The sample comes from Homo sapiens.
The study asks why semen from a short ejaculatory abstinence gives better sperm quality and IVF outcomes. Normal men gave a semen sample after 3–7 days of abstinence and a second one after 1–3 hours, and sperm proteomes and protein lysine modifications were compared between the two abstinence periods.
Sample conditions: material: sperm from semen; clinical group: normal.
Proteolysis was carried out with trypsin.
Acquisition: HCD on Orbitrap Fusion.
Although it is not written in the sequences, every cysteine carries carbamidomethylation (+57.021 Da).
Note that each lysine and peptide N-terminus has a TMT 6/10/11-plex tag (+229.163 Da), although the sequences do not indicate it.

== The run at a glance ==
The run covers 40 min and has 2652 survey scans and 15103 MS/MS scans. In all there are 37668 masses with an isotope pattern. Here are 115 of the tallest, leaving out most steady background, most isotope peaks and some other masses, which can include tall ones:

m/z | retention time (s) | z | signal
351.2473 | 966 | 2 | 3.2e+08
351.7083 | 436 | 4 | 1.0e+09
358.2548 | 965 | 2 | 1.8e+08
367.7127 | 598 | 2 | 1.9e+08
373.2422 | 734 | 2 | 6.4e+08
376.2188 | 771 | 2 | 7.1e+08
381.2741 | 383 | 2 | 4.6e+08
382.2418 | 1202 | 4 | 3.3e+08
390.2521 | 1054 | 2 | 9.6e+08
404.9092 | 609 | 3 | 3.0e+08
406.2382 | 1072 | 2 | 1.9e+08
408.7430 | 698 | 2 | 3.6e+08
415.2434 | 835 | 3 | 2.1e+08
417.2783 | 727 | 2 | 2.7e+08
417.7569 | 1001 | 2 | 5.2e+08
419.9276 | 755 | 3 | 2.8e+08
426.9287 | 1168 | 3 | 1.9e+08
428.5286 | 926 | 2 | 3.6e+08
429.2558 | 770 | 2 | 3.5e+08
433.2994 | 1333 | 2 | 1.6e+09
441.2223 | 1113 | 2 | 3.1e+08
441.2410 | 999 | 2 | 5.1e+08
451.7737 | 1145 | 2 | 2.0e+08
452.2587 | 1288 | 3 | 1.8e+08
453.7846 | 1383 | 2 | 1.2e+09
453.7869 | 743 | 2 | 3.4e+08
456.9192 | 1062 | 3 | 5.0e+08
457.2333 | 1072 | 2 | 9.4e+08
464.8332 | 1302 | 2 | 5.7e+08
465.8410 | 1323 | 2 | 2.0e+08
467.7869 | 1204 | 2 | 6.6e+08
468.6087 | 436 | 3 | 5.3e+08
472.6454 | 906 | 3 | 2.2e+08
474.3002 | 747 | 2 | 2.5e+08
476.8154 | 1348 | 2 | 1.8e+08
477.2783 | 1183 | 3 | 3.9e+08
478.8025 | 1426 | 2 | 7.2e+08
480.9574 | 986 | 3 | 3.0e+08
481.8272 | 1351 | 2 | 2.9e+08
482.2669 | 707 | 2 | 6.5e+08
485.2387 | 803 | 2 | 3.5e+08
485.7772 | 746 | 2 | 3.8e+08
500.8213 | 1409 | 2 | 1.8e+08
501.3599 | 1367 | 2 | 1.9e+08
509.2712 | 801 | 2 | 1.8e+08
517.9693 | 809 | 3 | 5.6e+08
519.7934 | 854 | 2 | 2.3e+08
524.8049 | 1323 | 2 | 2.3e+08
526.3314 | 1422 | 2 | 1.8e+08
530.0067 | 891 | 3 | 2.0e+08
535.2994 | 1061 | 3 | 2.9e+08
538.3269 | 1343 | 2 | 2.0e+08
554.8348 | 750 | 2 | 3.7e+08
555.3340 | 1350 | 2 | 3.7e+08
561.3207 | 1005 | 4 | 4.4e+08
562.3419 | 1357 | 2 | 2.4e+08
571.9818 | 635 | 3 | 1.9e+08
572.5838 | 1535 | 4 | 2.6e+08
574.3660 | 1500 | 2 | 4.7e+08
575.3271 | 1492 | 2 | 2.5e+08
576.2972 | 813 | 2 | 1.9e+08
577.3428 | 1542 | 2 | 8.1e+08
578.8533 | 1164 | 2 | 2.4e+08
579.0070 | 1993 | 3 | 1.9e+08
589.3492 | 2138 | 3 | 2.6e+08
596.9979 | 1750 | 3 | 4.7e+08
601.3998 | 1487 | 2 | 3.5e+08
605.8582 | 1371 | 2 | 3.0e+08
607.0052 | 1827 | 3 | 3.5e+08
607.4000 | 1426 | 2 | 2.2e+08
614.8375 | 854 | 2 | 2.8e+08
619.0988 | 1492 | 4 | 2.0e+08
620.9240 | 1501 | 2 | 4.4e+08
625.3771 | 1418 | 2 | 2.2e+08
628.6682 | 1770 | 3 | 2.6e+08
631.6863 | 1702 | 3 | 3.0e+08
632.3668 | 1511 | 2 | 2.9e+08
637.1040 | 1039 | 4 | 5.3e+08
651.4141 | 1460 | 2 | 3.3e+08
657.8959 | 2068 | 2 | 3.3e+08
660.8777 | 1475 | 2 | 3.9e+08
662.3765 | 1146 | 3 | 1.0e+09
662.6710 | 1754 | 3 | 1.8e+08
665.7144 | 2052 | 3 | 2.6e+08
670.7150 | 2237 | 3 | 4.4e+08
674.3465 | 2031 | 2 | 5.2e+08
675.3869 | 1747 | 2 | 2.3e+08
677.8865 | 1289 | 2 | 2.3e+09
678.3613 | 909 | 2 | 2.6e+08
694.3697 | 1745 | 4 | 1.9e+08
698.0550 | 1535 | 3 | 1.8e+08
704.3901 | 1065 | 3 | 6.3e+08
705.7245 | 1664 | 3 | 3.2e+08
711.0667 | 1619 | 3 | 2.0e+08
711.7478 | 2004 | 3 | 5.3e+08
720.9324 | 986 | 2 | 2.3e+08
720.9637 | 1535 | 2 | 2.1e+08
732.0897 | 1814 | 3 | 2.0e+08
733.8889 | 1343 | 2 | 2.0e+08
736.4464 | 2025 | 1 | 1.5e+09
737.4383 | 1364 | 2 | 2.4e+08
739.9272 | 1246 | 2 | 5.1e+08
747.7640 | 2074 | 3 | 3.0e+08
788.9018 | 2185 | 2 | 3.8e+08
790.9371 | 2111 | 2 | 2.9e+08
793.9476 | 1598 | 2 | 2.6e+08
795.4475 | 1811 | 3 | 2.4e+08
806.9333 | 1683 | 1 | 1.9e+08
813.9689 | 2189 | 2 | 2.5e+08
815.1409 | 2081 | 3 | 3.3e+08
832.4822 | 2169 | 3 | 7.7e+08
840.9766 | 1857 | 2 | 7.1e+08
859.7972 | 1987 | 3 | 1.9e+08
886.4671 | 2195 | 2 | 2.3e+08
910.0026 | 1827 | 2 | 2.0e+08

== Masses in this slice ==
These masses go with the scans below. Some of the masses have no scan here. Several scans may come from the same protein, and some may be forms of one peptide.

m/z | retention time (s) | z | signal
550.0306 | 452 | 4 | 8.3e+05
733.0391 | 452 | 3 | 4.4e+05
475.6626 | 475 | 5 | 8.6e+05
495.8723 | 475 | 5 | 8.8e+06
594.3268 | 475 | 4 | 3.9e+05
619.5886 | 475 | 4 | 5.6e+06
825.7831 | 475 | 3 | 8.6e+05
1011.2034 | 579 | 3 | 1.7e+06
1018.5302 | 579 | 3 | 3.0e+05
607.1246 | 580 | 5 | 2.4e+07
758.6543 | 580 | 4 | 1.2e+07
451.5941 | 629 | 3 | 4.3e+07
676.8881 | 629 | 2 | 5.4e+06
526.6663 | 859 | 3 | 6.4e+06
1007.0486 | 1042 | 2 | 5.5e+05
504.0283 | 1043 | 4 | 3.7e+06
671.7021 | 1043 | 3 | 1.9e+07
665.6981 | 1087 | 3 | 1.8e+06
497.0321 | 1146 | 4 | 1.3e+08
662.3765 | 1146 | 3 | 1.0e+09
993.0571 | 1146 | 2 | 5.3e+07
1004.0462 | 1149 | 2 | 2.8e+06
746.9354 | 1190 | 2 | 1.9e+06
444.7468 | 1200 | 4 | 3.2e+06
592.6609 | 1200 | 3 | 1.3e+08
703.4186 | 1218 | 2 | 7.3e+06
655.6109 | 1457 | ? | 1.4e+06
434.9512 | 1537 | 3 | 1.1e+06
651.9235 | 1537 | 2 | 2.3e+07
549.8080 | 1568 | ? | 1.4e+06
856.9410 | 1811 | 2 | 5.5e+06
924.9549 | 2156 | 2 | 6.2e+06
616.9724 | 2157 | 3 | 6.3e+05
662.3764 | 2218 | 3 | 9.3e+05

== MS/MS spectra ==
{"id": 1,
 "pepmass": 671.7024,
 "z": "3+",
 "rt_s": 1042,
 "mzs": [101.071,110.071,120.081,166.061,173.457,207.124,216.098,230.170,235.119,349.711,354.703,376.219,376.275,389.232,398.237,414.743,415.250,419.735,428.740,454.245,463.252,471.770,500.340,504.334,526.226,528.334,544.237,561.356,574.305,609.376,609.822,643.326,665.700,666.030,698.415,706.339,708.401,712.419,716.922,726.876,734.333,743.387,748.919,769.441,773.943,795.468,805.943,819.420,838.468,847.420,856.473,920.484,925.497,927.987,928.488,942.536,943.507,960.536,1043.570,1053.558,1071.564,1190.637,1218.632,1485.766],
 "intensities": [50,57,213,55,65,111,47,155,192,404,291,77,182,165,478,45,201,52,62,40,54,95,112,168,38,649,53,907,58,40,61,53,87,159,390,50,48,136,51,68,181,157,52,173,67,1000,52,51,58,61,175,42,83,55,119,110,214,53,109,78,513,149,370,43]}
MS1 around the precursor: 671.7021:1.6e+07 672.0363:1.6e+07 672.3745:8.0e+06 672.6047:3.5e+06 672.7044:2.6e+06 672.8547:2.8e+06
Peaks accounted for: 101.07 Q immonium, 110.07 H immonium, 120.08 F immonium, 207.12 internal PH-CO, 216.10 internal SQ, 230.17 intact tag, 235.12 internal PH, 349.71 y4 2+, 376.28 y1, 398.24 y5 2+, 415.25 b2, 471.77 y6 2+, 500.34 a3, 504.33 y2, 528.33 b3, 544.24 internal PSGSSQ, 561.36 y3, 665.70 p-H2O 3+, 666.03 p-NH3 3+, 698.42 y4, 712.42 b5, 726.88 b12 2+, 743.39 y12 2+, 769.44 b6, 795.47 y5, 819.42 b14 2+, 838.47 b7-H2O, 856.47 b7, 925.50 b8-H2O, 942.54 y6, 943.51 b8, 1043.57 a9, 1053.56 b9-H2O, 1071.56 b9, 1190.64 a10, 1218.63 b10, 1485.77 y12
Proposed peptide: GQLPSGSSQFPHGQK
Certainty: 99%
Also possible: none close
From: Semenogelin-2 (SEMG2, Q02383)

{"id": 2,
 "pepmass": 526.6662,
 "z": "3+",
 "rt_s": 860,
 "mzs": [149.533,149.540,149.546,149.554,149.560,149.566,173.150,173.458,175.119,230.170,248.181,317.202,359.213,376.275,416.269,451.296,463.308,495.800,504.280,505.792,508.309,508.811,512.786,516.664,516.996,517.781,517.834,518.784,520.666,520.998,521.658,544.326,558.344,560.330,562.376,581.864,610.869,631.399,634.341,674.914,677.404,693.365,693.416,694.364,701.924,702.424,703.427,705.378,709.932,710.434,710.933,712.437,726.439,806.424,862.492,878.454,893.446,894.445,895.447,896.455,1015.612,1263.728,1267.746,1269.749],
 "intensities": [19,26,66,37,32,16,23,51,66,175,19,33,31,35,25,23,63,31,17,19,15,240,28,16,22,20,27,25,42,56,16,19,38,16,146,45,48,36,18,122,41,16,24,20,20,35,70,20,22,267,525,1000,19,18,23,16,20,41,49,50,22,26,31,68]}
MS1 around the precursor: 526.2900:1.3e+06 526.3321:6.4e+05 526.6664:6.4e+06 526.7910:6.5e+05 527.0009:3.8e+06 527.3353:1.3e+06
Peaks accounted for: 230.17 intact tag, 317.20 b1, 376.28 y1, 416.27 b2, 451.30 b4 2+, 463.31 y2, 508.81 b5 2+, 517.83 y5 2+, 520.67 p-H2O 3+, 521.00 p-H2O 3+ 13C, 544.33 b3, 558.34 b6 2+, 562.38 y3, 581.86 y6 2+, 631.40 y7 2+, 677.40 y4
Proposed peptide: SVQKDVSK
Certainty: 99%
Also possible: none close
From: Semenogelin-2 (SEMG2, Q02383)
Probably mixed in: EFQATAR, 2+, precursor 526.29. Ions: 175.12 y1, 634.34 b3, 693.37 y6, 705.38 b4, 806.42 b5

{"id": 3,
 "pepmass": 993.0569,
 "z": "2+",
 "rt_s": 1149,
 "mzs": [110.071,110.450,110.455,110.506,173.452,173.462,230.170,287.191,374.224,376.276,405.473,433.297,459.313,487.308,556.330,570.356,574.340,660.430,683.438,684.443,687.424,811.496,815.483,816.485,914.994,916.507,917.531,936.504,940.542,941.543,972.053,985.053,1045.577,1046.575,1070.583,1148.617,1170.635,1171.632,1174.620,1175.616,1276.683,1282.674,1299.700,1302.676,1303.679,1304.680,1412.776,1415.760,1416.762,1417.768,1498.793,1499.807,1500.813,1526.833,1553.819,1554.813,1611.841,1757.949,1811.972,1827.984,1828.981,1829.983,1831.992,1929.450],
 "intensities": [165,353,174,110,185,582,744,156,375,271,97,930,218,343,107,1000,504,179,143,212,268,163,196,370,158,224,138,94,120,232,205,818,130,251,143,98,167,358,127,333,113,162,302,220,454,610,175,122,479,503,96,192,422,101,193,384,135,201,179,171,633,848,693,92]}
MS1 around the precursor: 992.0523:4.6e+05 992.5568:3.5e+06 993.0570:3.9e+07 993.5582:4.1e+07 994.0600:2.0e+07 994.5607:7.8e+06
Peaks accounted for: 110.07 H immonium, 230.17 intact tag, 287.19 b1, 374.22 b2, 376.28 y1, 433.30 y2, 459.31 a3, 487.31 b3, 556.33 b4-H2O, 570.36 y3, 574.34 b4, 683.44 y4, 687.42 b5, 811.50 y5, 815.48 b6, 940.54 y6, 1045.58 b8, 1170.64 y8, 1174.62 b9, 1302.68 b10, 1415.76 b11
Proposed peptide: GSISIQTEEQIHGK
Certainty: 99%
Also possible: none close
From: Semenogelin-2 (SEMG2, Q02383)

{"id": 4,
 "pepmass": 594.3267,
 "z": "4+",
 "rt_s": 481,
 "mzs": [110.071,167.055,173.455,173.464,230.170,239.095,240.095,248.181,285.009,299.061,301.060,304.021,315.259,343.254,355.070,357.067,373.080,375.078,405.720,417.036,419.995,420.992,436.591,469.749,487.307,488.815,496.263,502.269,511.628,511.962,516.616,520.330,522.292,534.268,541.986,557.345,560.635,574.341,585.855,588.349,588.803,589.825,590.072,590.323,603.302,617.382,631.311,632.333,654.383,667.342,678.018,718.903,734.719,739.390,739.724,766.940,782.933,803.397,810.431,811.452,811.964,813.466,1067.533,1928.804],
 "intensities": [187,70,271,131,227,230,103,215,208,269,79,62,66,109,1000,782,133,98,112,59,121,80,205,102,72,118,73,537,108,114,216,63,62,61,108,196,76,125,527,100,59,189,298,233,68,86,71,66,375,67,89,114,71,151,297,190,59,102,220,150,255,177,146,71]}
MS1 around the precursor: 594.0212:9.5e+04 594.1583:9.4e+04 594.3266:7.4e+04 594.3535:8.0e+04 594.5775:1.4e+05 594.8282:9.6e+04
Peaks accounted for: 110.07 H immonium, 230.17 intact tag, 315.26 a1, 343.25 b1, 405.72 b5 2+, 436.59 y7 3+, 469.75 b6 2+, 488.82 y4 2+, 522.29 y9 3+, 534.27 b7 2+, 557.35 y5 2+, 560.64 y10 3+, 585.86 y6 2+, 589.83 p-H2O 4+, 590.07 p-NH3 4+, 590.32 p-NH3 4+ 13C, 631.31 b9 2+, 632.33 y12 3+, 654.38 y7 2+, 678.02 y13 3+, 718.90 y8 2+, 782.93 y9 2+, 810.43 b5, 1067.53 b7
Proposed peptide: IHSQDQEHGHKENK
Certainty: 99%
Also possible: none close
From: Semenogelin-2 (SEMG2, Q02383)

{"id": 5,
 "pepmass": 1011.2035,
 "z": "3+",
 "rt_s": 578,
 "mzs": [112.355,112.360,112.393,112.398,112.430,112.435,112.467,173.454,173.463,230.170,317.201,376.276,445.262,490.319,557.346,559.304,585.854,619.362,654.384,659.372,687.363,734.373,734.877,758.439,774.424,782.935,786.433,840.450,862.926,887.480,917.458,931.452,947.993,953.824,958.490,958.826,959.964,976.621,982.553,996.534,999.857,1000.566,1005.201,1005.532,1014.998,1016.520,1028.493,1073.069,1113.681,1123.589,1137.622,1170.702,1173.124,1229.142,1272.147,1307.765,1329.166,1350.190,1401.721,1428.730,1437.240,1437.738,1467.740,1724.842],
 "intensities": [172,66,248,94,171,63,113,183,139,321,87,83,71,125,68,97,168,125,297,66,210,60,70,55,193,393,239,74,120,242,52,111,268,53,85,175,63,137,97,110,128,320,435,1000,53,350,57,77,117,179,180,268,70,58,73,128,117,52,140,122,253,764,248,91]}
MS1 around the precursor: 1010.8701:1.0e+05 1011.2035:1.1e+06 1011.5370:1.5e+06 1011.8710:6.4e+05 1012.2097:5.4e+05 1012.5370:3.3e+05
Compared with scan 4, the neutral mass is about 657.31 Da heavier. Recurring here: that scan's y5 2+, y6 2+, y7 2+ and y9 2+. Shifted by that mass, divided by the ion's charge: that scan's b1 to 1000.57 (b7 here), b5 to 1467.74 (b11 here), b5 2+ to 734.37 (b11 2+ here), b7 to 1724.84 (b13 here), b7 2+ to 862.93 (b13 2+ here).
Peaks accounted for: 230.17 intact tag, 317.20 b1, 376.28 y1, 445.26 b2, 490.32 y2, 557.35 y5 2+, 559.30 b3, 585.85 y6 2+, 619.36 y3, 654.38 y7 2+, 659.37 a4, 687.36 b4, 734.37 b11 2+, 734.88 b11 2+ 13C, 758.44 a5, 774.42 y9-NH3 2+, 782.94 y9 2+, 786.43 b5, 840.45 y10 2+, 862.93 b13 2+, 887.48 b6, 931.45 b14 2+, 947.99 y12 2+, 959.96 b15 2+, 976.62 y4, 982.55 b7-H2O, 1000.57 b7, 1005.20 p-H2O 3+, 1005.53 p-NH3 3+, 1016.52 y13 2+, 1028.49 b16 2+, 1073.07 y14 2+, 1113.68 y5, 1123.59 y15 2+, 1137.62 b8, 1170.70 y6, 1173.12 y16 2+, 1307.77 y7, 1467.74 b11, 1724.84 b13
Proposed peptide: SQNQVTIHSQDQEHGHKENK
Certainty: 99%
Also possible: none close
From: Semenogelin-2 (SEMG2, Q02383)

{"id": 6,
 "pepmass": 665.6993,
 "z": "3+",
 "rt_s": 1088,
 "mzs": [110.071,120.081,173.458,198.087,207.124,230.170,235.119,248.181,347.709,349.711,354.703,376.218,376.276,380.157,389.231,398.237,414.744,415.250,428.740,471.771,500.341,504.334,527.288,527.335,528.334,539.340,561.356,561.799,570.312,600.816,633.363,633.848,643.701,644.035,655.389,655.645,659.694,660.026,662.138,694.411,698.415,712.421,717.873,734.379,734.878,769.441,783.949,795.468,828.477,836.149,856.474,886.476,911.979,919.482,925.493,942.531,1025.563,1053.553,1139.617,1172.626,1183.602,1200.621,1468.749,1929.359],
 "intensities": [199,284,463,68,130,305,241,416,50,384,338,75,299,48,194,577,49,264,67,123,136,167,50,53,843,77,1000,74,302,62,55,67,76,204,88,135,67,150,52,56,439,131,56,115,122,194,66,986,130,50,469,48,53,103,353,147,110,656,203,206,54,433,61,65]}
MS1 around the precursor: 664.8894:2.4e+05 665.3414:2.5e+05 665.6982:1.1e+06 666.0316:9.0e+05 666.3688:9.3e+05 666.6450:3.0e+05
Against scan 1, the neutral mass is about 18.01 Da lighter. The peaks in common include that scan's y2, y3, y4, y4 2+, y5, y5 2+, y6 and y6 2+. Shifted by that mass, divided by the ion's charge: scan 1's b8 to 925.49, b9 to 1053.55, b10 to 1200.62, b12 2+ to 717.87, y12 2+ to 734.38.
Peaks accounted for: 110.07 H immonium, 120.08 F immonium, 198.09 internal S(-h2o)Q, 207.12 internal PH-CO, 230.17 intact tag, 235.12 internal PH, 349.71 y4 2+, 376.28 y1, 398.24 y5 2+, 415.25 b2, 471.77 y6 2+, 500.34 a3, 504.33 y2, 527.29 y7-NH3 2+, 528.33 b3, 561.36 y3, 561.80 y8-NH3 2+, 570.31 y8 2+, 659.69 p-H2O 3+, 660.03 p-NH3 3+, 694.41 b5-H2O, 698.42 y4, 712.42 b5, 717.87 b12 2+, 734.38 y12 2+, 734.88 y12 2+ 13C, 769.44 b6, 795.47 y5, 828.48 a7, 856.47 b7, 925.49 b8, 942.53 y6, 1025.56 a9, 1053.55 b9, 1139.62 y8, 1172.63 a10, 1183.60 b10-NH3, 1200.62 b10
Proposed peptide: GQLPSGSS(-h2o)QFPHGQK
Certainty: 90%
Also possible: none close
From: Semenogelin-2 (SEMG2, Q02383)

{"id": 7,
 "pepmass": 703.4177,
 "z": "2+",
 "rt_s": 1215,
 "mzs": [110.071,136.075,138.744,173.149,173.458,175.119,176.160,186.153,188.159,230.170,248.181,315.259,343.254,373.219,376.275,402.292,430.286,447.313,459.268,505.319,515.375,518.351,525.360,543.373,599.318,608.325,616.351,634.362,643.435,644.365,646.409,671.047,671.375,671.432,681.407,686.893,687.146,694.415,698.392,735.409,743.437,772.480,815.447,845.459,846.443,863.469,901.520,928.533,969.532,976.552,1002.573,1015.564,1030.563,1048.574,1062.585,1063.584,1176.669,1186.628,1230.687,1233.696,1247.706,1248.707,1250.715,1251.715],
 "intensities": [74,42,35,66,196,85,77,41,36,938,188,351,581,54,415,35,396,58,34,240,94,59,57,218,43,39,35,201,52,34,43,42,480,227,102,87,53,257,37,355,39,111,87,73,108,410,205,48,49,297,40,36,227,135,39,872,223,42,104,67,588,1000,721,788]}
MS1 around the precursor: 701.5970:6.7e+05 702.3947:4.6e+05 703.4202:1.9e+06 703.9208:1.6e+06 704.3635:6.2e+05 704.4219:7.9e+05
Peaks accounted for: 230.17 intact tag, 315.26 a1, 343.25 b1, 376.28 y1, 402.29 a2, 430.29 b2, 505.32 y2, 515.38 a3, 525.36 b3-H2O, 543.37 b3, 616.35 y3-H2O, 634.36 y3, 643.44 a4, 671.43 b4, 694.42 p-H2O 2+, 735.41 y4, 772.48 b5, 845.46 y5-H2O, 846.44 y5-NH3, 863.47 y5, 901.52 b6, 976.55 y6, 1002.57 a7, 1030.56 b7, 1063.58 y7
Proposed peptide: ISIQTEEK
Certainty: 99%
Also possible: none close
From: Semenogelin-2 (SEMG2, Q02383)

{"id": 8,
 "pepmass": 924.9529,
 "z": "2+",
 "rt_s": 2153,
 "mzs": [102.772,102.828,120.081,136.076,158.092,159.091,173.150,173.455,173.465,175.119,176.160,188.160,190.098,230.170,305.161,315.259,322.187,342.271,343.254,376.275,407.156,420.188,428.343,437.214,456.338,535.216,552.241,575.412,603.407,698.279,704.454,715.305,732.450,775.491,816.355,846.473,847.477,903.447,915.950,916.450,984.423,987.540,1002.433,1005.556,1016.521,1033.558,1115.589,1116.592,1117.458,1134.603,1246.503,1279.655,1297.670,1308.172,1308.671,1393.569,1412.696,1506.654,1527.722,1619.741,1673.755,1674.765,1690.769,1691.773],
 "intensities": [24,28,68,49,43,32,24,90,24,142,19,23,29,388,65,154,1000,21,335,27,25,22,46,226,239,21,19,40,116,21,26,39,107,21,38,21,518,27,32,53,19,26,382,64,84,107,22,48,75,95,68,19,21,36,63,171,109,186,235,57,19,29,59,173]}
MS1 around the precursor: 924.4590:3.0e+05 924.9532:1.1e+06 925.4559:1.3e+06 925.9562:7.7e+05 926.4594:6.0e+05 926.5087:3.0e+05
Peaks accounted for: 120.08 F immonium, 136.08 Y immonium, 158.09 y1-NH3, 159.09 W immonium, 175.12 y1, 230.17 intact tag, 305.16 y2-NH3, 315.26 a1, 322.19 y2, 343.25 b1, 420.19 y3-NH3, 428.34 a2, 437.21 y3, 456.34 b2, 535.22 y4-NH3, 552.24 y4, 575.41 a3, 603.41 b3, 698.28 y5-NH3, 704.45 a4, 715.31 y5, 732.45 b4, 816.36 y6, 847.48 b5, 915.95 p-H2O 2+, 916.45 p-H2O 2+ 13C, 984.42 y7-H2O, 1002.43 y7, 1005.56 a6, 1033.56 b6, 1116.59 b7-H2O, 1117.46 y8, 1134.60 b7, 1246.50 y9, 1279.66 b8-H2O, 1297.67 b8, 1393.57 y10, 1412.70 b9, 1506.65 y11, 1527.72 b10
Proposed peptide: LLFEDWTYDDFR
Certainty: 99%
Also possible: none close
From: Chitinase domain-containing protein 1 (CHID1, Q9BWS9)

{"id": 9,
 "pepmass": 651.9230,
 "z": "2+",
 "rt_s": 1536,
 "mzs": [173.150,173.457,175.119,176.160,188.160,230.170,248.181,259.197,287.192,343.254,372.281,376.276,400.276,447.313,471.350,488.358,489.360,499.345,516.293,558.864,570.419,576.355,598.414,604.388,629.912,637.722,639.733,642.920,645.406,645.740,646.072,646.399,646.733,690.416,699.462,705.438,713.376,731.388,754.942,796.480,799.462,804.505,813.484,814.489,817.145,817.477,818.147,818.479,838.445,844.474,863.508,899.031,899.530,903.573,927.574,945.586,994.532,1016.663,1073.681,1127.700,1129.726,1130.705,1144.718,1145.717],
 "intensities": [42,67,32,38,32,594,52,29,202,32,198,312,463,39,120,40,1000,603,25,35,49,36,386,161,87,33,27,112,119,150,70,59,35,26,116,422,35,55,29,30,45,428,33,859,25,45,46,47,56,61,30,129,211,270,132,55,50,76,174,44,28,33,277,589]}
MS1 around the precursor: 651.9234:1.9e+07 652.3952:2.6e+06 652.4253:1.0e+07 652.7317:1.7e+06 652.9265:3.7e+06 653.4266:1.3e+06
Peaks accounted for: 230.17 intact tag, 259.20 a1, 287.19 b1, 372.28 a2, 376.28 y1, 400.28 b2, 471.35 a3, 489.36 y2, 499.35 b3, 570.42 a4, 598.41 b4, 604.39 y3, 642.92 p-H2O 2+, 699.46 b5, 705.44 y4, 796.48 b6-H2O, 804.51 y5, 814.49 b6, 903.57 y6, 927.57 b7, 1016.66 y7
Proposed peptide: GLVVTDLK
Certainty: 99%
Also possible: none close
From: Chitinase domain-containing protein 1 (CHID1, Q9BWS9)

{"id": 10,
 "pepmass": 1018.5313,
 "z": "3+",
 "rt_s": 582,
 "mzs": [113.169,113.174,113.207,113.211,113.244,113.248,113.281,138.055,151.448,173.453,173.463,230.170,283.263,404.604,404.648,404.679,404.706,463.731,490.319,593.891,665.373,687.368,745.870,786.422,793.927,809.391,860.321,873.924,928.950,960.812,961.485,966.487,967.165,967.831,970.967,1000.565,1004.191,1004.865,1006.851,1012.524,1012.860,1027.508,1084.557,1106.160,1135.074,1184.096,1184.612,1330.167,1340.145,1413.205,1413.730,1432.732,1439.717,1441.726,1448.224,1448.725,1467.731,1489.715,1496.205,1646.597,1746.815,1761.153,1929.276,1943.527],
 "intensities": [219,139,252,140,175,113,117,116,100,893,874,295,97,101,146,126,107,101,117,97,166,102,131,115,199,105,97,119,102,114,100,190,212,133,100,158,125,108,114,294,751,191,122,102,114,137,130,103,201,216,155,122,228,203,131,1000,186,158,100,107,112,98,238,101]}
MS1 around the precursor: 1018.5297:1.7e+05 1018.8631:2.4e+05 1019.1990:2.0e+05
Peaks accounted for: 230.17 intact tag, 490.32 y2, 687.37 b4, 786.42 b5, 809.39 b12 2+, 873.92 b13 2+, 970.97 b15 2+, 1000.57 b7, 1012.52 p-H2O 3+, 1012.86 p-NH3 3+, 1027.51 y13 2+, 1184.10 y16 2+, 1489.72 b11, 1746.82 b13
Proposed peptide: SQNQVTIHSQDQEHGHKENK with a sodium ion in place of a proton (+21.982 Da); the site is not settled
Certainty: 40%
Also possible: none close
From: Semenogelin-2 (SEMG2, Q02383), if the peptide is right

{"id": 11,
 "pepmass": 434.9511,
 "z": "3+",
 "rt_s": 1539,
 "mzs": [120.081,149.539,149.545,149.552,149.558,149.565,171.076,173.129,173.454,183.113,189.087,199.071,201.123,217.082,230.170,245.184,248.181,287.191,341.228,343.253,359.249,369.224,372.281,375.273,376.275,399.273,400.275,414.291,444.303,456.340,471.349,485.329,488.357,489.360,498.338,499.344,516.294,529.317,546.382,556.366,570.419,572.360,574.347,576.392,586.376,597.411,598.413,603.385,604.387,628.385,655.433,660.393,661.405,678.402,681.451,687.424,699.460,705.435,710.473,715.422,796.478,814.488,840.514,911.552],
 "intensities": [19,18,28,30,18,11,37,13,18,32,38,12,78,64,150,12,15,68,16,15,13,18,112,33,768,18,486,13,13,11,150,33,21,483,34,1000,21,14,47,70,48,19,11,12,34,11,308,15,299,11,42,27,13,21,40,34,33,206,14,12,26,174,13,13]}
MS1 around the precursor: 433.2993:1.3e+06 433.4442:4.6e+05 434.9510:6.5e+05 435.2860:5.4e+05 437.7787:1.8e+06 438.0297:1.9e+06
The same neutral mass as scan 9, in a different charge state and at about the same time. The peaks in common include that scan's b3, b4, b5, b6, y1, y2, y3 and y4.
Peaks accounted for: 173.13 internal VT-CO, 183.11 internal VT-H2O, 189.09 internal TD-CO, 199.07 internal TD-H2O, 201.12 internal VT, 217.08 internal TD, 230.17 intact tag, 245.18 y2 2+, 287.19 b1, 359.25 y1-NH3, 372.28 a2, 376.28 y1, 400.28 b2, 471.35 a3, 489.36 y2, 499.34 b3, 570.42 a4, 586.38 y3-H2O, 598.41 b4, 604.39 y3, 681.45 b5-H2O, 687.42 y4-H2O, 699.46 b5, 705.44 y4, 796.48 b6-H2O, 814.49 b6
Proposed peptide: GLVVTDLK
Certainty: 99%
Also possible: none close
From: Chitinase domain-containing protein 1 (CHID1, Q9BWS9)

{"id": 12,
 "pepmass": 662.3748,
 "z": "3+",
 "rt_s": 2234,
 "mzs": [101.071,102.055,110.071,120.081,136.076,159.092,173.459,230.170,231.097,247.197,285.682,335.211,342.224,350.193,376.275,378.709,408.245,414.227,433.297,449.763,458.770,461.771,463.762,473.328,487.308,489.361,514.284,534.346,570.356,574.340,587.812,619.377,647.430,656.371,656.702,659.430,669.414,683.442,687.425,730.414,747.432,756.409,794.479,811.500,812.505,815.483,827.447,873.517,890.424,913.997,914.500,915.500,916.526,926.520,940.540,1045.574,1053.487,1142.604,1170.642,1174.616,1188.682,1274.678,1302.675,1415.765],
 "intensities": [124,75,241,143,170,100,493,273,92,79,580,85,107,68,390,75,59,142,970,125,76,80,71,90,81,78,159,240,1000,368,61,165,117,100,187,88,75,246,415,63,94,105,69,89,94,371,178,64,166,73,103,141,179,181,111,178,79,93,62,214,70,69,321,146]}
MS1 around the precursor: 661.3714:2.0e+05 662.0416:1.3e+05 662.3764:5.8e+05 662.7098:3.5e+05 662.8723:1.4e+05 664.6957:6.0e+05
Same neutral mass as scan 3, at another charge, but 18 min later. Shared peaks include scan 3's b11, y1, y2, y3, y4, y5, y6 and y8.
Peaks accounted for: 101.07 Q immonium, 102.06 E immonium, 110.07 H immonium, 230.17 intact tag, 231.10 internal TE, 285.68 y3 2+, 342.22 y4 2+, 376.28 y1, 433.30 y2, 461.77 y6-H2O 2+, 487.31 b3, 570.36 y3, 574.34 b4, 656.37 p-H2O 3+, 656.70 p-NH3 3+, 659.43 a5, 669.41 b5-H2O, 683.44 y4, 687.43 b5, 794.48 y5-NH3, 811.50 y5, 812.51 y5 13C, 815.48 b6, 916.53 b7, 940.54 y6, 1045.57 b8, 1170.64 y8, 1174.62 b9, 1274.68 a10, 1302.68 b10, 1415.77 b11
Proposed peptide: GSISIQTEEQIHGK
Certainty: 99%
Also possible: none close
From: Semenogelin-2 (SEMG2, Q02383)

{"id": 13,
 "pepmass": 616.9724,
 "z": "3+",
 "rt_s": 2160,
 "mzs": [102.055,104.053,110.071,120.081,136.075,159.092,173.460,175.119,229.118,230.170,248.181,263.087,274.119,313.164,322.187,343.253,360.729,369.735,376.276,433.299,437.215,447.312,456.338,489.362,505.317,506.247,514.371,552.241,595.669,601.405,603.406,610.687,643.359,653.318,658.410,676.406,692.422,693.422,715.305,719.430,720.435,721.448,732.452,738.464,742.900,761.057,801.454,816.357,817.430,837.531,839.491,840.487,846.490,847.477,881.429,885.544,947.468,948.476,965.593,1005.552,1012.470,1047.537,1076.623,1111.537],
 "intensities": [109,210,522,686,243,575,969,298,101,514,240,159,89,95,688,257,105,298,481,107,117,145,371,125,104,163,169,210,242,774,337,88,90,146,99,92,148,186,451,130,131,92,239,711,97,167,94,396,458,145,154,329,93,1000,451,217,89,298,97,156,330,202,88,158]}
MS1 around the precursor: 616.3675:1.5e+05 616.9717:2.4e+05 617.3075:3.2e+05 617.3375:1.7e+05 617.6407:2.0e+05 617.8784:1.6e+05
Same neutral mass as scan 8, in a different charge state and at about the same time. Recurring here: scan 8's b4, b5, y1, y2, y3, y4, y5 and y6.
Peaks accounted for: 102.06 E immonium, 120.08 F immonium, 136.08 Y immonium, 159.09 W immonium, 175.12 y1, 230.17 intact tag, 322.19 y2, 343.25 b1, 437.22 y3, 456.34 b2, 552.24 y4, 603.41 b3, 715.31 y5, 732.45 b4, 816.36 y6, 847.48 b5
Proposed peptide: LLFEDWTYDDFR
Certainty: 99%
Also possible: none close
From: Chitinase domain-containing protein 1 (CHID1, Q9BWS9)
Probably mixed in: M(ox)EFLDMVHSLLLR, 3+, precursor 617.00. Ions: 506.25 b2, 514.37 y4, 601.41 y5, 653.32 b3, 738.46 y6, 837.53 y7, 881.43 b5, 1012.47 b6, 1111.54 b7

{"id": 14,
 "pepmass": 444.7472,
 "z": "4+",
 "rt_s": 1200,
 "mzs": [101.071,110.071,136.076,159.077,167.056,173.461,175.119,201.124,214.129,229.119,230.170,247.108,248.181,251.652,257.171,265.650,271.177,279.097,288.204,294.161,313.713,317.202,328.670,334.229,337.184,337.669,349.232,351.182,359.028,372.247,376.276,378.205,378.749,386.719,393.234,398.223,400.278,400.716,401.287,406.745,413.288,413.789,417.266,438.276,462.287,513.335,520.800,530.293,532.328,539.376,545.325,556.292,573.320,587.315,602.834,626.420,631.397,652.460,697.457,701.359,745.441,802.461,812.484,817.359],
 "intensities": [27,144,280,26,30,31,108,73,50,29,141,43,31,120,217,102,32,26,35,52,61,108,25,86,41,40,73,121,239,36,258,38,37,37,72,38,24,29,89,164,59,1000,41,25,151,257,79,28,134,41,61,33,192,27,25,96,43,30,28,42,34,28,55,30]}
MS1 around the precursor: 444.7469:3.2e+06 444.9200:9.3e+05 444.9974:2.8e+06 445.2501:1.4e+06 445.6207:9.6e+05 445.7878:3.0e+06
Peaks accounted for: 101.07 Q immonium, 110.07 H immonium, 136.08 Y immonium, 230.17 intact tag, 257.17 y2 2+, 313.71 y3 2+, 317.20 b1, 349.23 y4 2+, 376.28 y1, 406.75 y5 2+, 417.27 a2, 513.34 y2, 520.80 y7 2+, 545.33 a3, 556.29 b3-NH3, 573.32 b3, 626.42 y3, 697.46 y4, 812.48 y5
Proposed peptide: SQQYDLN(deam)ALHK
Certainty: 99%
Also possible: none close
From: Semenogelin-2 (SEMG2, Q02383) (or a close relative)

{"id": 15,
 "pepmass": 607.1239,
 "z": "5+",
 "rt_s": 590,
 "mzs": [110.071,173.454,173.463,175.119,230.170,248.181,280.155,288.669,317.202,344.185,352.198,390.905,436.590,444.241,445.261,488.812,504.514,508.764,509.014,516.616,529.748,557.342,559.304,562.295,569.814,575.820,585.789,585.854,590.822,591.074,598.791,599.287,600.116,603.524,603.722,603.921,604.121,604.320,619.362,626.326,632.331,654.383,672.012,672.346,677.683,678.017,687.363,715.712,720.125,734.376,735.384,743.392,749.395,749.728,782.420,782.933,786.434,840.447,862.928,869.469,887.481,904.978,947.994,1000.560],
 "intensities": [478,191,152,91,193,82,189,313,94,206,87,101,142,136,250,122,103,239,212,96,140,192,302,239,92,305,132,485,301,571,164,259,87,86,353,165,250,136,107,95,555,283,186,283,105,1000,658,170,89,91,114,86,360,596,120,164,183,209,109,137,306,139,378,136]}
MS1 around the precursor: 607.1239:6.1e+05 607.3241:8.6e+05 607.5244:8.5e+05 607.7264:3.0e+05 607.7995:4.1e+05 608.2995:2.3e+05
Same neutral mass as scan 5, in a different charge state and at about the same time. Recurring here: that scan's b13 2+, y3, y5 2+, y6 2+, y7 2+, y9 2+, y10 2+ and y12 2+.
Peaks accounted for: 110.07 H immonium, 230.17 intact tag, 317.20 b1, 352.20 internal TIH, 390.91 y6 3+, 436.59 y7 3+, 445.26 b2, 488.81 y4 2+, 557.34 y5 2+, 559.30 b3, 585.85 y6 2+, 603.52 p-H2O 5+, 603.72 p-NH3 5+, 603.92 p-NH3 5+ 13C, 604.12 p-NH3 5+ 13C2, 604.32 b9-NH3 2+, 619.36 y3, 632.33 y12 3+, 654.38 y7 2+, 678.02 y13 3+, 687.36 b4, 715.71 y14 3+, 734.38 b11 2+, 749.40 y15 3+, 749.73 y15 3+ 13C, 782.42 y16 3+, 782.93 y9 2+, 786.43 b5, 840.45 y10 2+, 862.93 b13 2+, 869.47 b6-H2O, 887.48 b6, 947.99 y12 2+, 1000.56 b7
Proposed peptide: SQNQVTIHSQDQEHGHKENK
Certainty: 99%
Also possible: none close
From: Semenogelin-2 (SEMG2, Q02383)

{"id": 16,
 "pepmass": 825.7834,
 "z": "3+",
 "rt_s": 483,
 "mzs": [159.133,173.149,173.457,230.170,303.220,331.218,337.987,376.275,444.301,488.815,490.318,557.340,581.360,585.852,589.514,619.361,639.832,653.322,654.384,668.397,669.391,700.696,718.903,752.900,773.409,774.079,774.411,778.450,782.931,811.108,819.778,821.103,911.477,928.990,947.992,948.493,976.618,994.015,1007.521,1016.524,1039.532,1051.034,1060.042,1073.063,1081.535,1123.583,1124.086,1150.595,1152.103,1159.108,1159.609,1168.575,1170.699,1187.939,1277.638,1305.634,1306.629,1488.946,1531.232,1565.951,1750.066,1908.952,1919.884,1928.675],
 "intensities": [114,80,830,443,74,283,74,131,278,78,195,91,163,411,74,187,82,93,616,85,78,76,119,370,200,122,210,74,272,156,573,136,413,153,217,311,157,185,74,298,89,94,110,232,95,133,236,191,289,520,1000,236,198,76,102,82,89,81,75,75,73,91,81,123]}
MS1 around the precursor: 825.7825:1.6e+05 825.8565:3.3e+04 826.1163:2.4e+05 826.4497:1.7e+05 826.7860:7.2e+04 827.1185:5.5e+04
Compared with scan 4, this peptide measures about 101.05 Da heavier. The two peak together, so the shorter may have broken off the longer in the ion source. Recurring here: that scan's y4 2+, y5 2+, y6 2+, y7 2+, y8 2+ and y9 2+. Shifted by that mass: scan 4's b1 to 444.30 (b2 here), b5 to 911.48 (b6 here), b7 to 1168.58 (b8 here).
Peaks accounted for: 230.17 intact tag, 303.22 a1, 331.22 b1, 376.28 y1, 444.30 b2, 488.82 y4 2+, 490.32 y2, 557.34 y5 2+, 581.36 b3, 585.85 y6 2+, 619.36 y3, 653.32 b9 2+, 654.38 y7 2+, 668.40 b4, 718.90 y8 2+, 782.93 y9 2+, 819.78 p-H2O 3+, 911.48 b6, 928.99 b12 2+, 947.99 y12 2+, 948.49 y12 2+ 13C, 976.62 y4, 1007.52 y13-H2O 2+, 1016.52 y13 2+, 1039.53 b7, 1073.06 y14 2+, 1168.58 b8, 1170.70 y6, 1277.64 a9, 1305.63 b9, 1306.63 b9 13C
Proposed peptide: TIHSQDQEHGHKENK
Certainty: 99%
Also possible: none close
From: Semenogelin-2 (SEMG2, Q02383)

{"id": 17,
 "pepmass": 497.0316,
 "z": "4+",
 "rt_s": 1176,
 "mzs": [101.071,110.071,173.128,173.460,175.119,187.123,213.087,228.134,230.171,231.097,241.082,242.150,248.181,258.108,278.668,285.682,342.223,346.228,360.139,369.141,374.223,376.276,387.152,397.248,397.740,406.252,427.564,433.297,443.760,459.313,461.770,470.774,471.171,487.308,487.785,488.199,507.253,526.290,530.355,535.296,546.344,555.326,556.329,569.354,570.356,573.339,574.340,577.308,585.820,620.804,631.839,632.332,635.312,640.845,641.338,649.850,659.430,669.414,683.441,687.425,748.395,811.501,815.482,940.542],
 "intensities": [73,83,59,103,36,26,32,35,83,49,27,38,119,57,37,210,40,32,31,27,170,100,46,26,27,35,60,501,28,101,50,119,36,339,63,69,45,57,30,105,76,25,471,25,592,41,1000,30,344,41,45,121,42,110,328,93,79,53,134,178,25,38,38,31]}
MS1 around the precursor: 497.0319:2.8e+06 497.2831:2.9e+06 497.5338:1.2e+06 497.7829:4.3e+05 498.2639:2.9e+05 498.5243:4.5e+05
The same neutral mass as scan 3, at another charge and at about the same time. The peaks in common include that scan's b5, b6, y1, y2, y3, y4, y5 and y6.
Peaks accounted for: 101.07 Q immonium, 110.07 H immonium, 213.09 internal TE-H2O, 230.17 intact tag, 231.10 internal TE, 242.15 internal IQ, 258.11 internal EQ, 285.68 y3 2+, 342.22 y4 2+, 346.23 a2, 360.14 internal TEE, 369.14 internal EEQ-H2O, 374.22 b2, 376.28 y1, 387.15 internal EEQ, 397.74 y5-NH3 2+, 406.25 y5 2+, 433.30 y2, 459.31 a3, 461.77 y6-H2O 2+, 470.77 y6 2+, 487.31 b3, 488.20 internal QTEE, 526.29 y7-H2O 2+, 535.30 y7 2+, 546.34 a4, 556.33 b4-H2O, 570.36 y3, 574.34 b4, 577.31 y8-NH3 2+, 585.82 y8 2+, 640.85 y9-H2O 2+, 641.34 y9-NH3 2+, 649.85 y9 2+, 659.43 a5, 669.41 b5-H2O, 683.44 y4, 687.43 b5, 811.50 y5, 815.48 b6, 940.54 y6
Proposed peptide: GSISIQTEEQIHGK
Certainty: 99%
Also possible: none close
From: Semenogelin-2 (SEMG2, Q02383)

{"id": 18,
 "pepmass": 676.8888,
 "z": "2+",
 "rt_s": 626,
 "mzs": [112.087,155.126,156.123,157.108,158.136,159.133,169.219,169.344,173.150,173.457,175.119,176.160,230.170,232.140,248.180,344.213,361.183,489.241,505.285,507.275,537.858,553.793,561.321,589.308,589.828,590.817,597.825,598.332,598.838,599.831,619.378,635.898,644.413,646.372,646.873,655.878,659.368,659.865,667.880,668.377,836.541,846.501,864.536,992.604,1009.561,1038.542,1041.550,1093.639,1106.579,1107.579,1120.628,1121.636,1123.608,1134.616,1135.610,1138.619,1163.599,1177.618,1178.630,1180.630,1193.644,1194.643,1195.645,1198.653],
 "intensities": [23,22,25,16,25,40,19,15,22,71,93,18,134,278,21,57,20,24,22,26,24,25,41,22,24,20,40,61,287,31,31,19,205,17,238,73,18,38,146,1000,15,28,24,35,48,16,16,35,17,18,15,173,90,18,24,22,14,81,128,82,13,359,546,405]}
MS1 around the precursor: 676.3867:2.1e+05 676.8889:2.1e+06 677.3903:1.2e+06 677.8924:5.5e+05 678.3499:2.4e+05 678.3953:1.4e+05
Peaks accounted for: 112.09 R-NH3 immonium, 157.11 y1-H2O, 175.12 y1, 230.17 intact tag, 232.14 y2, 344.21 b1, 361.18 y3, 489.24 y4, 505.29 y6 2+, 507.28 b2, 561.32 b5 2+, 589.83 b6 2+, 667.88 p-H2O 2+, 668.38 p-NH3 2+, 836.54 a3, 846.50 y5, 864.54 b3, 1009.56 y6, 1093.64 a5, 1121.64 b5
Proposed peptide: NYKQEGR
Certainty: 99%
Also possible: none close
From: Semenogelin-2 (SEMG2, Q02383)

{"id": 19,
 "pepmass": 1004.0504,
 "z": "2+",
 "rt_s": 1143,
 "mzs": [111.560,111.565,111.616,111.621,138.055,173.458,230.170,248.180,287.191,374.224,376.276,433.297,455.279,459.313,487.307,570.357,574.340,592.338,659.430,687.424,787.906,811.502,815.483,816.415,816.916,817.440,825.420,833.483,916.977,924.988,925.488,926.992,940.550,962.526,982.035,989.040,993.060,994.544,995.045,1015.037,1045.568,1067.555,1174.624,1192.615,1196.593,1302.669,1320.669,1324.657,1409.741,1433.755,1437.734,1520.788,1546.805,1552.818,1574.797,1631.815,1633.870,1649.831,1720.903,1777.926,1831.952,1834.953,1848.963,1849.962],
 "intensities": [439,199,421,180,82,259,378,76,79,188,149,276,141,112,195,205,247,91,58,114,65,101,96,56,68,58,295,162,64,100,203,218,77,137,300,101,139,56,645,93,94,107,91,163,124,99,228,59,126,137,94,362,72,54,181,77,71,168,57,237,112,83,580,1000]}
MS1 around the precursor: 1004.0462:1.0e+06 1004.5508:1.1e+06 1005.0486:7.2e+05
Against scan 12, this peptide measures about 21.98 Da heavier. Recurring here: scan 12's b4, b5, b6, b8, y1, y2, y3 and y5. Moved by the same mass: scan 12's b9 to 1196.59, b10 to 1324.66, b11 to 1437.73, y6 to 962.53, y8 to 1192.62.
Peaks accounted for: 230.17 intact tag, 287.19 b1, 374.22 b2, 376.28 y1, 433.30 y2, 459.31 a3, 487.31 b3, 570.36 y3, 574.34 b4, 659.43 a5, 687.42 b5, 787.91 b12 2+, 811.50 y5, 815.48 b6, 816.42 b13 2+, 816.92 b13 2+ 13C, 817.44 y12 2+, 962.53 y6, 995.05 p-H2O 2+, 1045.57 b8, 1192.62 y8, 1196.59 b9, 1302.67 y9-H2O, 1320.67 y9, 1324.66 b10, 1409.74 a11, 1433.76 y10, 1437.73 b11, 1520.79 y11, 1546.81 a12, 1574.80 b12, 1631.82 b13, 1633.87 y12, 1720.90 y13
Proposed peptide: GSISIQTEEQIHGK plus a sodium ion in place of a proton (+21.982 Da), site not determined
Certainty: 90%
Also possible: none close
From: Semenogelin-2 (SEMG2, Q02383)

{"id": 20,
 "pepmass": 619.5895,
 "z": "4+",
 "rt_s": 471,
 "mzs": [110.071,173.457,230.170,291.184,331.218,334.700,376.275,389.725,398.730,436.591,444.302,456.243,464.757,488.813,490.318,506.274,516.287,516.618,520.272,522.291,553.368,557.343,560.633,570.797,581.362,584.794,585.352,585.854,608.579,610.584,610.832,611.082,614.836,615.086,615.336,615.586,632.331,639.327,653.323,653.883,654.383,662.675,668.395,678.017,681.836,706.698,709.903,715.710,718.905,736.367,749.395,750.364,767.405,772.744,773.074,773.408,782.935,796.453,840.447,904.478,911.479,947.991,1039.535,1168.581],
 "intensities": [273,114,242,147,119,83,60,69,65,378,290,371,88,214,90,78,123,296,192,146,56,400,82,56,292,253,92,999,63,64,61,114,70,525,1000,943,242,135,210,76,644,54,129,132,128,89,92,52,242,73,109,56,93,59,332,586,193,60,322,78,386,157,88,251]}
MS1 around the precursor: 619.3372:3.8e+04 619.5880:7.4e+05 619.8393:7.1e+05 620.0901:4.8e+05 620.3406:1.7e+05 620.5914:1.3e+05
The same neutral mass as scan 16, in a different charge state and at about the same time. Shared peaks include that scan's y2, y4 2+, y5 2+, y6 2+, y7 2+, y8 2+, y9 2+ and y12 2+.
Peaks accounted for: 110.07 H immonium, 230.17 intact tag, 291.18 b3 2+, 331.22 b1, 334.70 b4 2+, 376.28 y1, 389.73 b5-H2O 2+, 398.73 b5 2+, 436.59 y7 3+, 444.30 b2, 456.24 b6 2+, 488.81 y4 2+, 490.32 y2, 520.27 b7 2+, 522.29 y9 3+, 553.37 a3, 557.34 y5 2+, 560.63 y10 3+, 581.36 b3, 584.79 b8 2+, 585.85 y6 2+, 615.09 p-H2O 4+, 615.34 p-NH3 4+, 615.59 p-NH3 4+ 13C, 632.33 y12 3+, 653.32 b9 2+, 654.38 y7 2+, 662.68 b13 3+, 668.40 b4, 678.02 y13 3+, 681.84 b10 2+, 709.90 y8-H2O 2+, 715.71 y14 3+, 718.91 y8 2+, 750.36 b11 2+, 782.94 y9 2+, 796.45 b5, 840.45 y10 2+, 904.48 y11 2+, 911.48 b6, 947.99 y12 2+, 1039.54 b7, 1168.58 b8
Proposed peptide: TIHSQDQEHGHKENK
Certainty: 99%
Also possible: none close
From: Semenogelin-2 (SEMG2, Q02383)

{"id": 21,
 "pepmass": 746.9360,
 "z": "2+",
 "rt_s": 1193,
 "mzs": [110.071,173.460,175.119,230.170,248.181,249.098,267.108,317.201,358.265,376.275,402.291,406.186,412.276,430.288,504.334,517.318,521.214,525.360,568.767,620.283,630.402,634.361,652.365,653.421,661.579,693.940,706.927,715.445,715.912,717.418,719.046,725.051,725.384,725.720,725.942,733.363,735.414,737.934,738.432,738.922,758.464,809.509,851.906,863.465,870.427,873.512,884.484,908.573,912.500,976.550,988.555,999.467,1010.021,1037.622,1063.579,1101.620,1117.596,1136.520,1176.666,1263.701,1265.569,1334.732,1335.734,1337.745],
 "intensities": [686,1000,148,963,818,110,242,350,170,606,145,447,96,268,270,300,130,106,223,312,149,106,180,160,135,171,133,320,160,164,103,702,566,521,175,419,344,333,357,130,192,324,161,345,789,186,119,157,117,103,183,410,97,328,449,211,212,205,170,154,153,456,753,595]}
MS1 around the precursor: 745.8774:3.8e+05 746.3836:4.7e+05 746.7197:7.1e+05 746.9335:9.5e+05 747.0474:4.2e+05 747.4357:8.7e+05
Relative to scan 7, this peptide measures about 87.04 Da heavier. Shared peaks include that scan's y1, y3, y4, y5, y6 and y7. Moved by the same mass: scan 7's b1 to 430.29 (b2 here), b2 to 517.32 (b3 here), b3 to 630.40 (b4 here), b4 to 758.46 (b5 here), b6 to 988.56 (b7 here).
Peaks accounted for: 230.17 intact tag, 317.20 b1, 358.27 y1-H2O, 376.28 y1, 402.29 a2, 412.28 b2-H2O, 430.29 b2, 517.32 b3, 630.40 b4, 634.36 y3, 735.41 y4, 737.93 p-H2O 2+, 738.43 p-H2O 2+ 13C, 758.46 b5, 863.47 y5, 976.55 y6, 988.56 b7, 1063.58 y7, 1117.60 b8, 1176.67 y8
Proposed peptide: SISIQTEEK
Certainty: 99%
Also possible: none close
From: Semenogelin-2 (SEMG2, Q02383)

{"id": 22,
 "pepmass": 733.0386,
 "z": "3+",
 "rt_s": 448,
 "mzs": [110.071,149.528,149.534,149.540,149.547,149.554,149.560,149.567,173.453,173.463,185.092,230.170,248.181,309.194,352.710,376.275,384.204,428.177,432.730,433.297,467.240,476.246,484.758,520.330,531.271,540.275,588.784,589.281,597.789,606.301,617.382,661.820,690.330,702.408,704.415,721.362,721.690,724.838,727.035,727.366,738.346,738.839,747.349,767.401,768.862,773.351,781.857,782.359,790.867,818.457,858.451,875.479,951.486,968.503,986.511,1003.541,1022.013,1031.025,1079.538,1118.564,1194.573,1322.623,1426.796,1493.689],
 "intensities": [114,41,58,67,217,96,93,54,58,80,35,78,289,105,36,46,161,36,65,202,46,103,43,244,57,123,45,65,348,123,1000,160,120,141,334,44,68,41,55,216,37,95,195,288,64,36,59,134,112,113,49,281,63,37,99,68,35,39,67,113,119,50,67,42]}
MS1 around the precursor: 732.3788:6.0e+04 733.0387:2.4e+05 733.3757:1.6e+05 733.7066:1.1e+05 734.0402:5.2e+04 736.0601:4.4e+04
Peaks accounted for: 110.07 H immonium, 185.09 internal PS, 230.17 intact tag, 309.19 y4 2+, 352.71 y5 2+, 376.28 y1, 384.20 b5 2+, 428.18 internal PSQD, 432.73 b6 2+, 433.30 y2, 467.24 b7-H2O 2+, 476.25 b7 2+, 520.33 y3, 531.27 b8-H2O 2+, 540.28 b8 2+, 588.78 b9-H2O 2+, 589.28 b9-NH3 2+, 597.79 b9 2+, 617.38 y4, 661.82 b10 2+, 690.33 b11 2+, 704.42 y5, 727.04 p-H2O 3+, 727.37 p-NH3 3+, 738.35 b12-H2O 2+, 738.84 b12-NH3 2+, 747.35 b12 2+, 767.40 b5, 781.86 b13-H2O 2+, 782.36 b13-NH3 2+, 790.87 b13 2+, 818.46 y6, 858.45 y7-NH3, 875.48 y7, 951.49 b7, 986.51 y8-NH3, 1003.54 y8, 1079.54 b8, 1118.56 y9, 1194.57 b9, 1322.62 b10, 1493.69 b12
Proposed peptide: HGTQNPSQDQGNSPSGK
Certainty: 99%
Also possible: none close
From: Semenogelin-2 (SEMG2, Q02383)

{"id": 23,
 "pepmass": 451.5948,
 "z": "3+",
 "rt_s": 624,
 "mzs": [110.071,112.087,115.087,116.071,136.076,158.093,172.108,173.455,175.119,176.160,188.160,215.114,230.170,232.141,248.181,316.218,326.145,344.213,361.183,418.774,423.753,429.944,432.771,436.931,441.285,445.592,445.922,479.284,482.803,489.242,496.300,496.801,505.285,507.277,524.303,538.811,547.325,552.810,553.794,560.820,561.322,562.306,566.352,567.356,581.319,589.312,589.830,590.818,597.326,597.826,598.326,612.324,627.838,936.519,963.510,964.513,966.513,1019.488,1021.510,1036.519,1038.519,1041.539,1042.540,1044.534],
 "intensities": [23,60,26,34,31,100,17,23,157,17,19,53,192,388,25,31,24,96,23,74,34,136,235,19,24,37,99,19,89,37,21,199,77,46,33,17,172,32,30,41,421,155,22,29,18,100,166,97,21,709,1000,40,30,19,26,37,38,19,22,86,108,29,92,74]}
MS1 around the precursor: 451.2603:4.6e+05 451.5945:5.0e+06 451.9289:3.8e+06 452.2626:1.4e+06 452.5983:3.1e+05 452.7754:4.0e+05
The same neutral mass as scan 18, in a different charge state and at about the same time. Recurring here: scan 18's b2, b5 2+, b6 2+, y1, y2, y3, y4 and y6 2+.
Peaks accounted for: 112.09 R-NH3 immonium, 136.08 Y immonium, 158.09 y1-NH3, 175.12 y1, 215.11 y2-NH3, 230.17 intact tag, 232.14 y2, 316.22 a1, 344.21 b1, 361.18 y3, 423.75 y5 2+, 432.77 b3 2+, 445.59 p-H2O 3+, 445.92 p-NH3 3+, 479.28 a2, 489.24 y4, 496.80 b4 2+, 505.29 y6 2+, 507.28 b2, 552.81 b5-NH3 2+, 561.32 b5 2+, 581.32 b6-NH3 2+, 589.83 b6 2+
Proposed peptide: NYKQEGR
Certainty: 99%
Also possible: none close
From: Semenogelin-2 (SEMG2, Q02383)

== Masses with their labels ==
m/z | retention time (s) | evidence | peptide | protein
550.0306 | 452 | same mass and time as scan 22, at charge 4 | HGTQNPSQDQGNSPSGK | SEMG2
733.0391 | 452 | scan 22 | HGTQNPSQDQGNSPSGK | SEMG2
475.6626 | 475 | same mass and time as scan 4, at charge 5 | IHSQDQEHGHKENK | SEMG2
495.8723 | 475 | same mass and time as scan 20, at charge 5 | TIHSQDQEHGHKENK | SEMG2
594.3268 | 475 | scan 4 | IHSQDQEHGHKENK | SEMG2
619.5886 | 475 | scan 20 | TIHSQDQEHGHKENK | SEMG2
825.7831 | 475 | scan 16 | TIHSQDQEHGHKENK | SEMG2
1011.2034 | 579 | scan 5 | SQNQVTIHSQDQEHGHKENK | SEMG2
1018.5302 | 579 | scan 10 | SQNQVTIHSQDQEHGHKENK with a sodium ion in place of a proton (+21.982 Da); the site is not settled (only a guess) | SEMG2, if the peptide is right
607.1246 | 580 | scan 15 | SQNQVTIHSQDQEHGHKENK | SEMG2
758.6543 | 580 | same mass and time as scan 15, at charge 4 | SQNQVTIHSQDQEHGHKENK | SEMG2
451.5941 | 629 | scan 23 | NYKQEGR | SEMG2
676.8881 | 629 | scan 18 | NYKQEGR | SEMG2
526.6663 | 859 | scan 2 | SVQKDVSK | SEMG2
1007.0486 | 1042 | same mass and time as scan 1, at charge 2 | GQLPSGSSQFPHGQK | SEMG2
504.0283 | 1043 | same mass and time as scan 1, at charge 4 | GQLPSGSSQFPHGQK | SEMG2
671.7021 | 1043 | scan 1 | GQLPSGSSQFPHGQK | SEMG2
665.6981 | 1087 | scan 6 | GQLPSGSS(-h2o)QFPHGQK | SEMG2
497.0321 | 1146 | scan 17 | GSISIQTEEQIHGK | SEMG2
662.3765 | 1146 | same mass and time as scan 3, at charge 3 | GSISIQTEEQIHGK | SEMG2
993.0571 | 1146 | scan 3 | GSISIQTEEQIHGK | SEMG2
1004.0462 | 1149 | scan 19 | GSISIQTEEQIHGK + a sodium ion in place of a proton (+21.982 Da) (site open) | SEMG2
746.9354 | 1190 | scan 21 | SISIQTEEK | SEMG2
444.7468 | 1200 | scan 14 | SQQYDLN(deam)ALHK | SEMG2 (or a close relative)
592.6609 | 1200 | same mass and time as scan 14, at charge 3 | SQQYDLN(deam)ALHK | SEMG2 (or a close relative)
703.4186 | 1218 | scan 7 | ISIQTEEK | SEMG2
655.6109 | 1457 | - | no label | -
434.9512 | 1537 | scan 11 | GLVVTDLK | CHID1
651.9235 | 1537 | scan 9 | GLVVTDLK | CHID1
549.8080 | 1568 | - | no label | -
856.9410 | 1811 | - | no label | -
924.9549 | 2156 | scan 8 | LLFEDWTYDDFR | CHID1
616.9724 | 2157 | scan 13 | LLFEDWTYDDFR | CHID1
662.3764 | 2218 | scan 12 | GSISIQTEEQIHGK | SEMG2

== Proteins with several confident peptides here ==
- Scans 1, 2, 3, 4, 5, 6, 7, 12, 14, 15, 16, 17, 18, 19, 20, 21, 22 and 23: 11 peptides of Semenogelin-2 (SEMG2, Q02383). These scans cover residues 30-44, 82-92, 108-114, 137-153, 304-311, 313-321, 326-345 and 372-385 of its 582 residues. 1 of the peptides could also come from a close relative. Scan 10 may belong here too.
- Scans 8, 9, 11 and 13: 2 peptides of Chitinase domain-containing protein 1 (CHID1, Q9BWS9). These scans cover residues 49-56 and 150-161 of its 393 residues.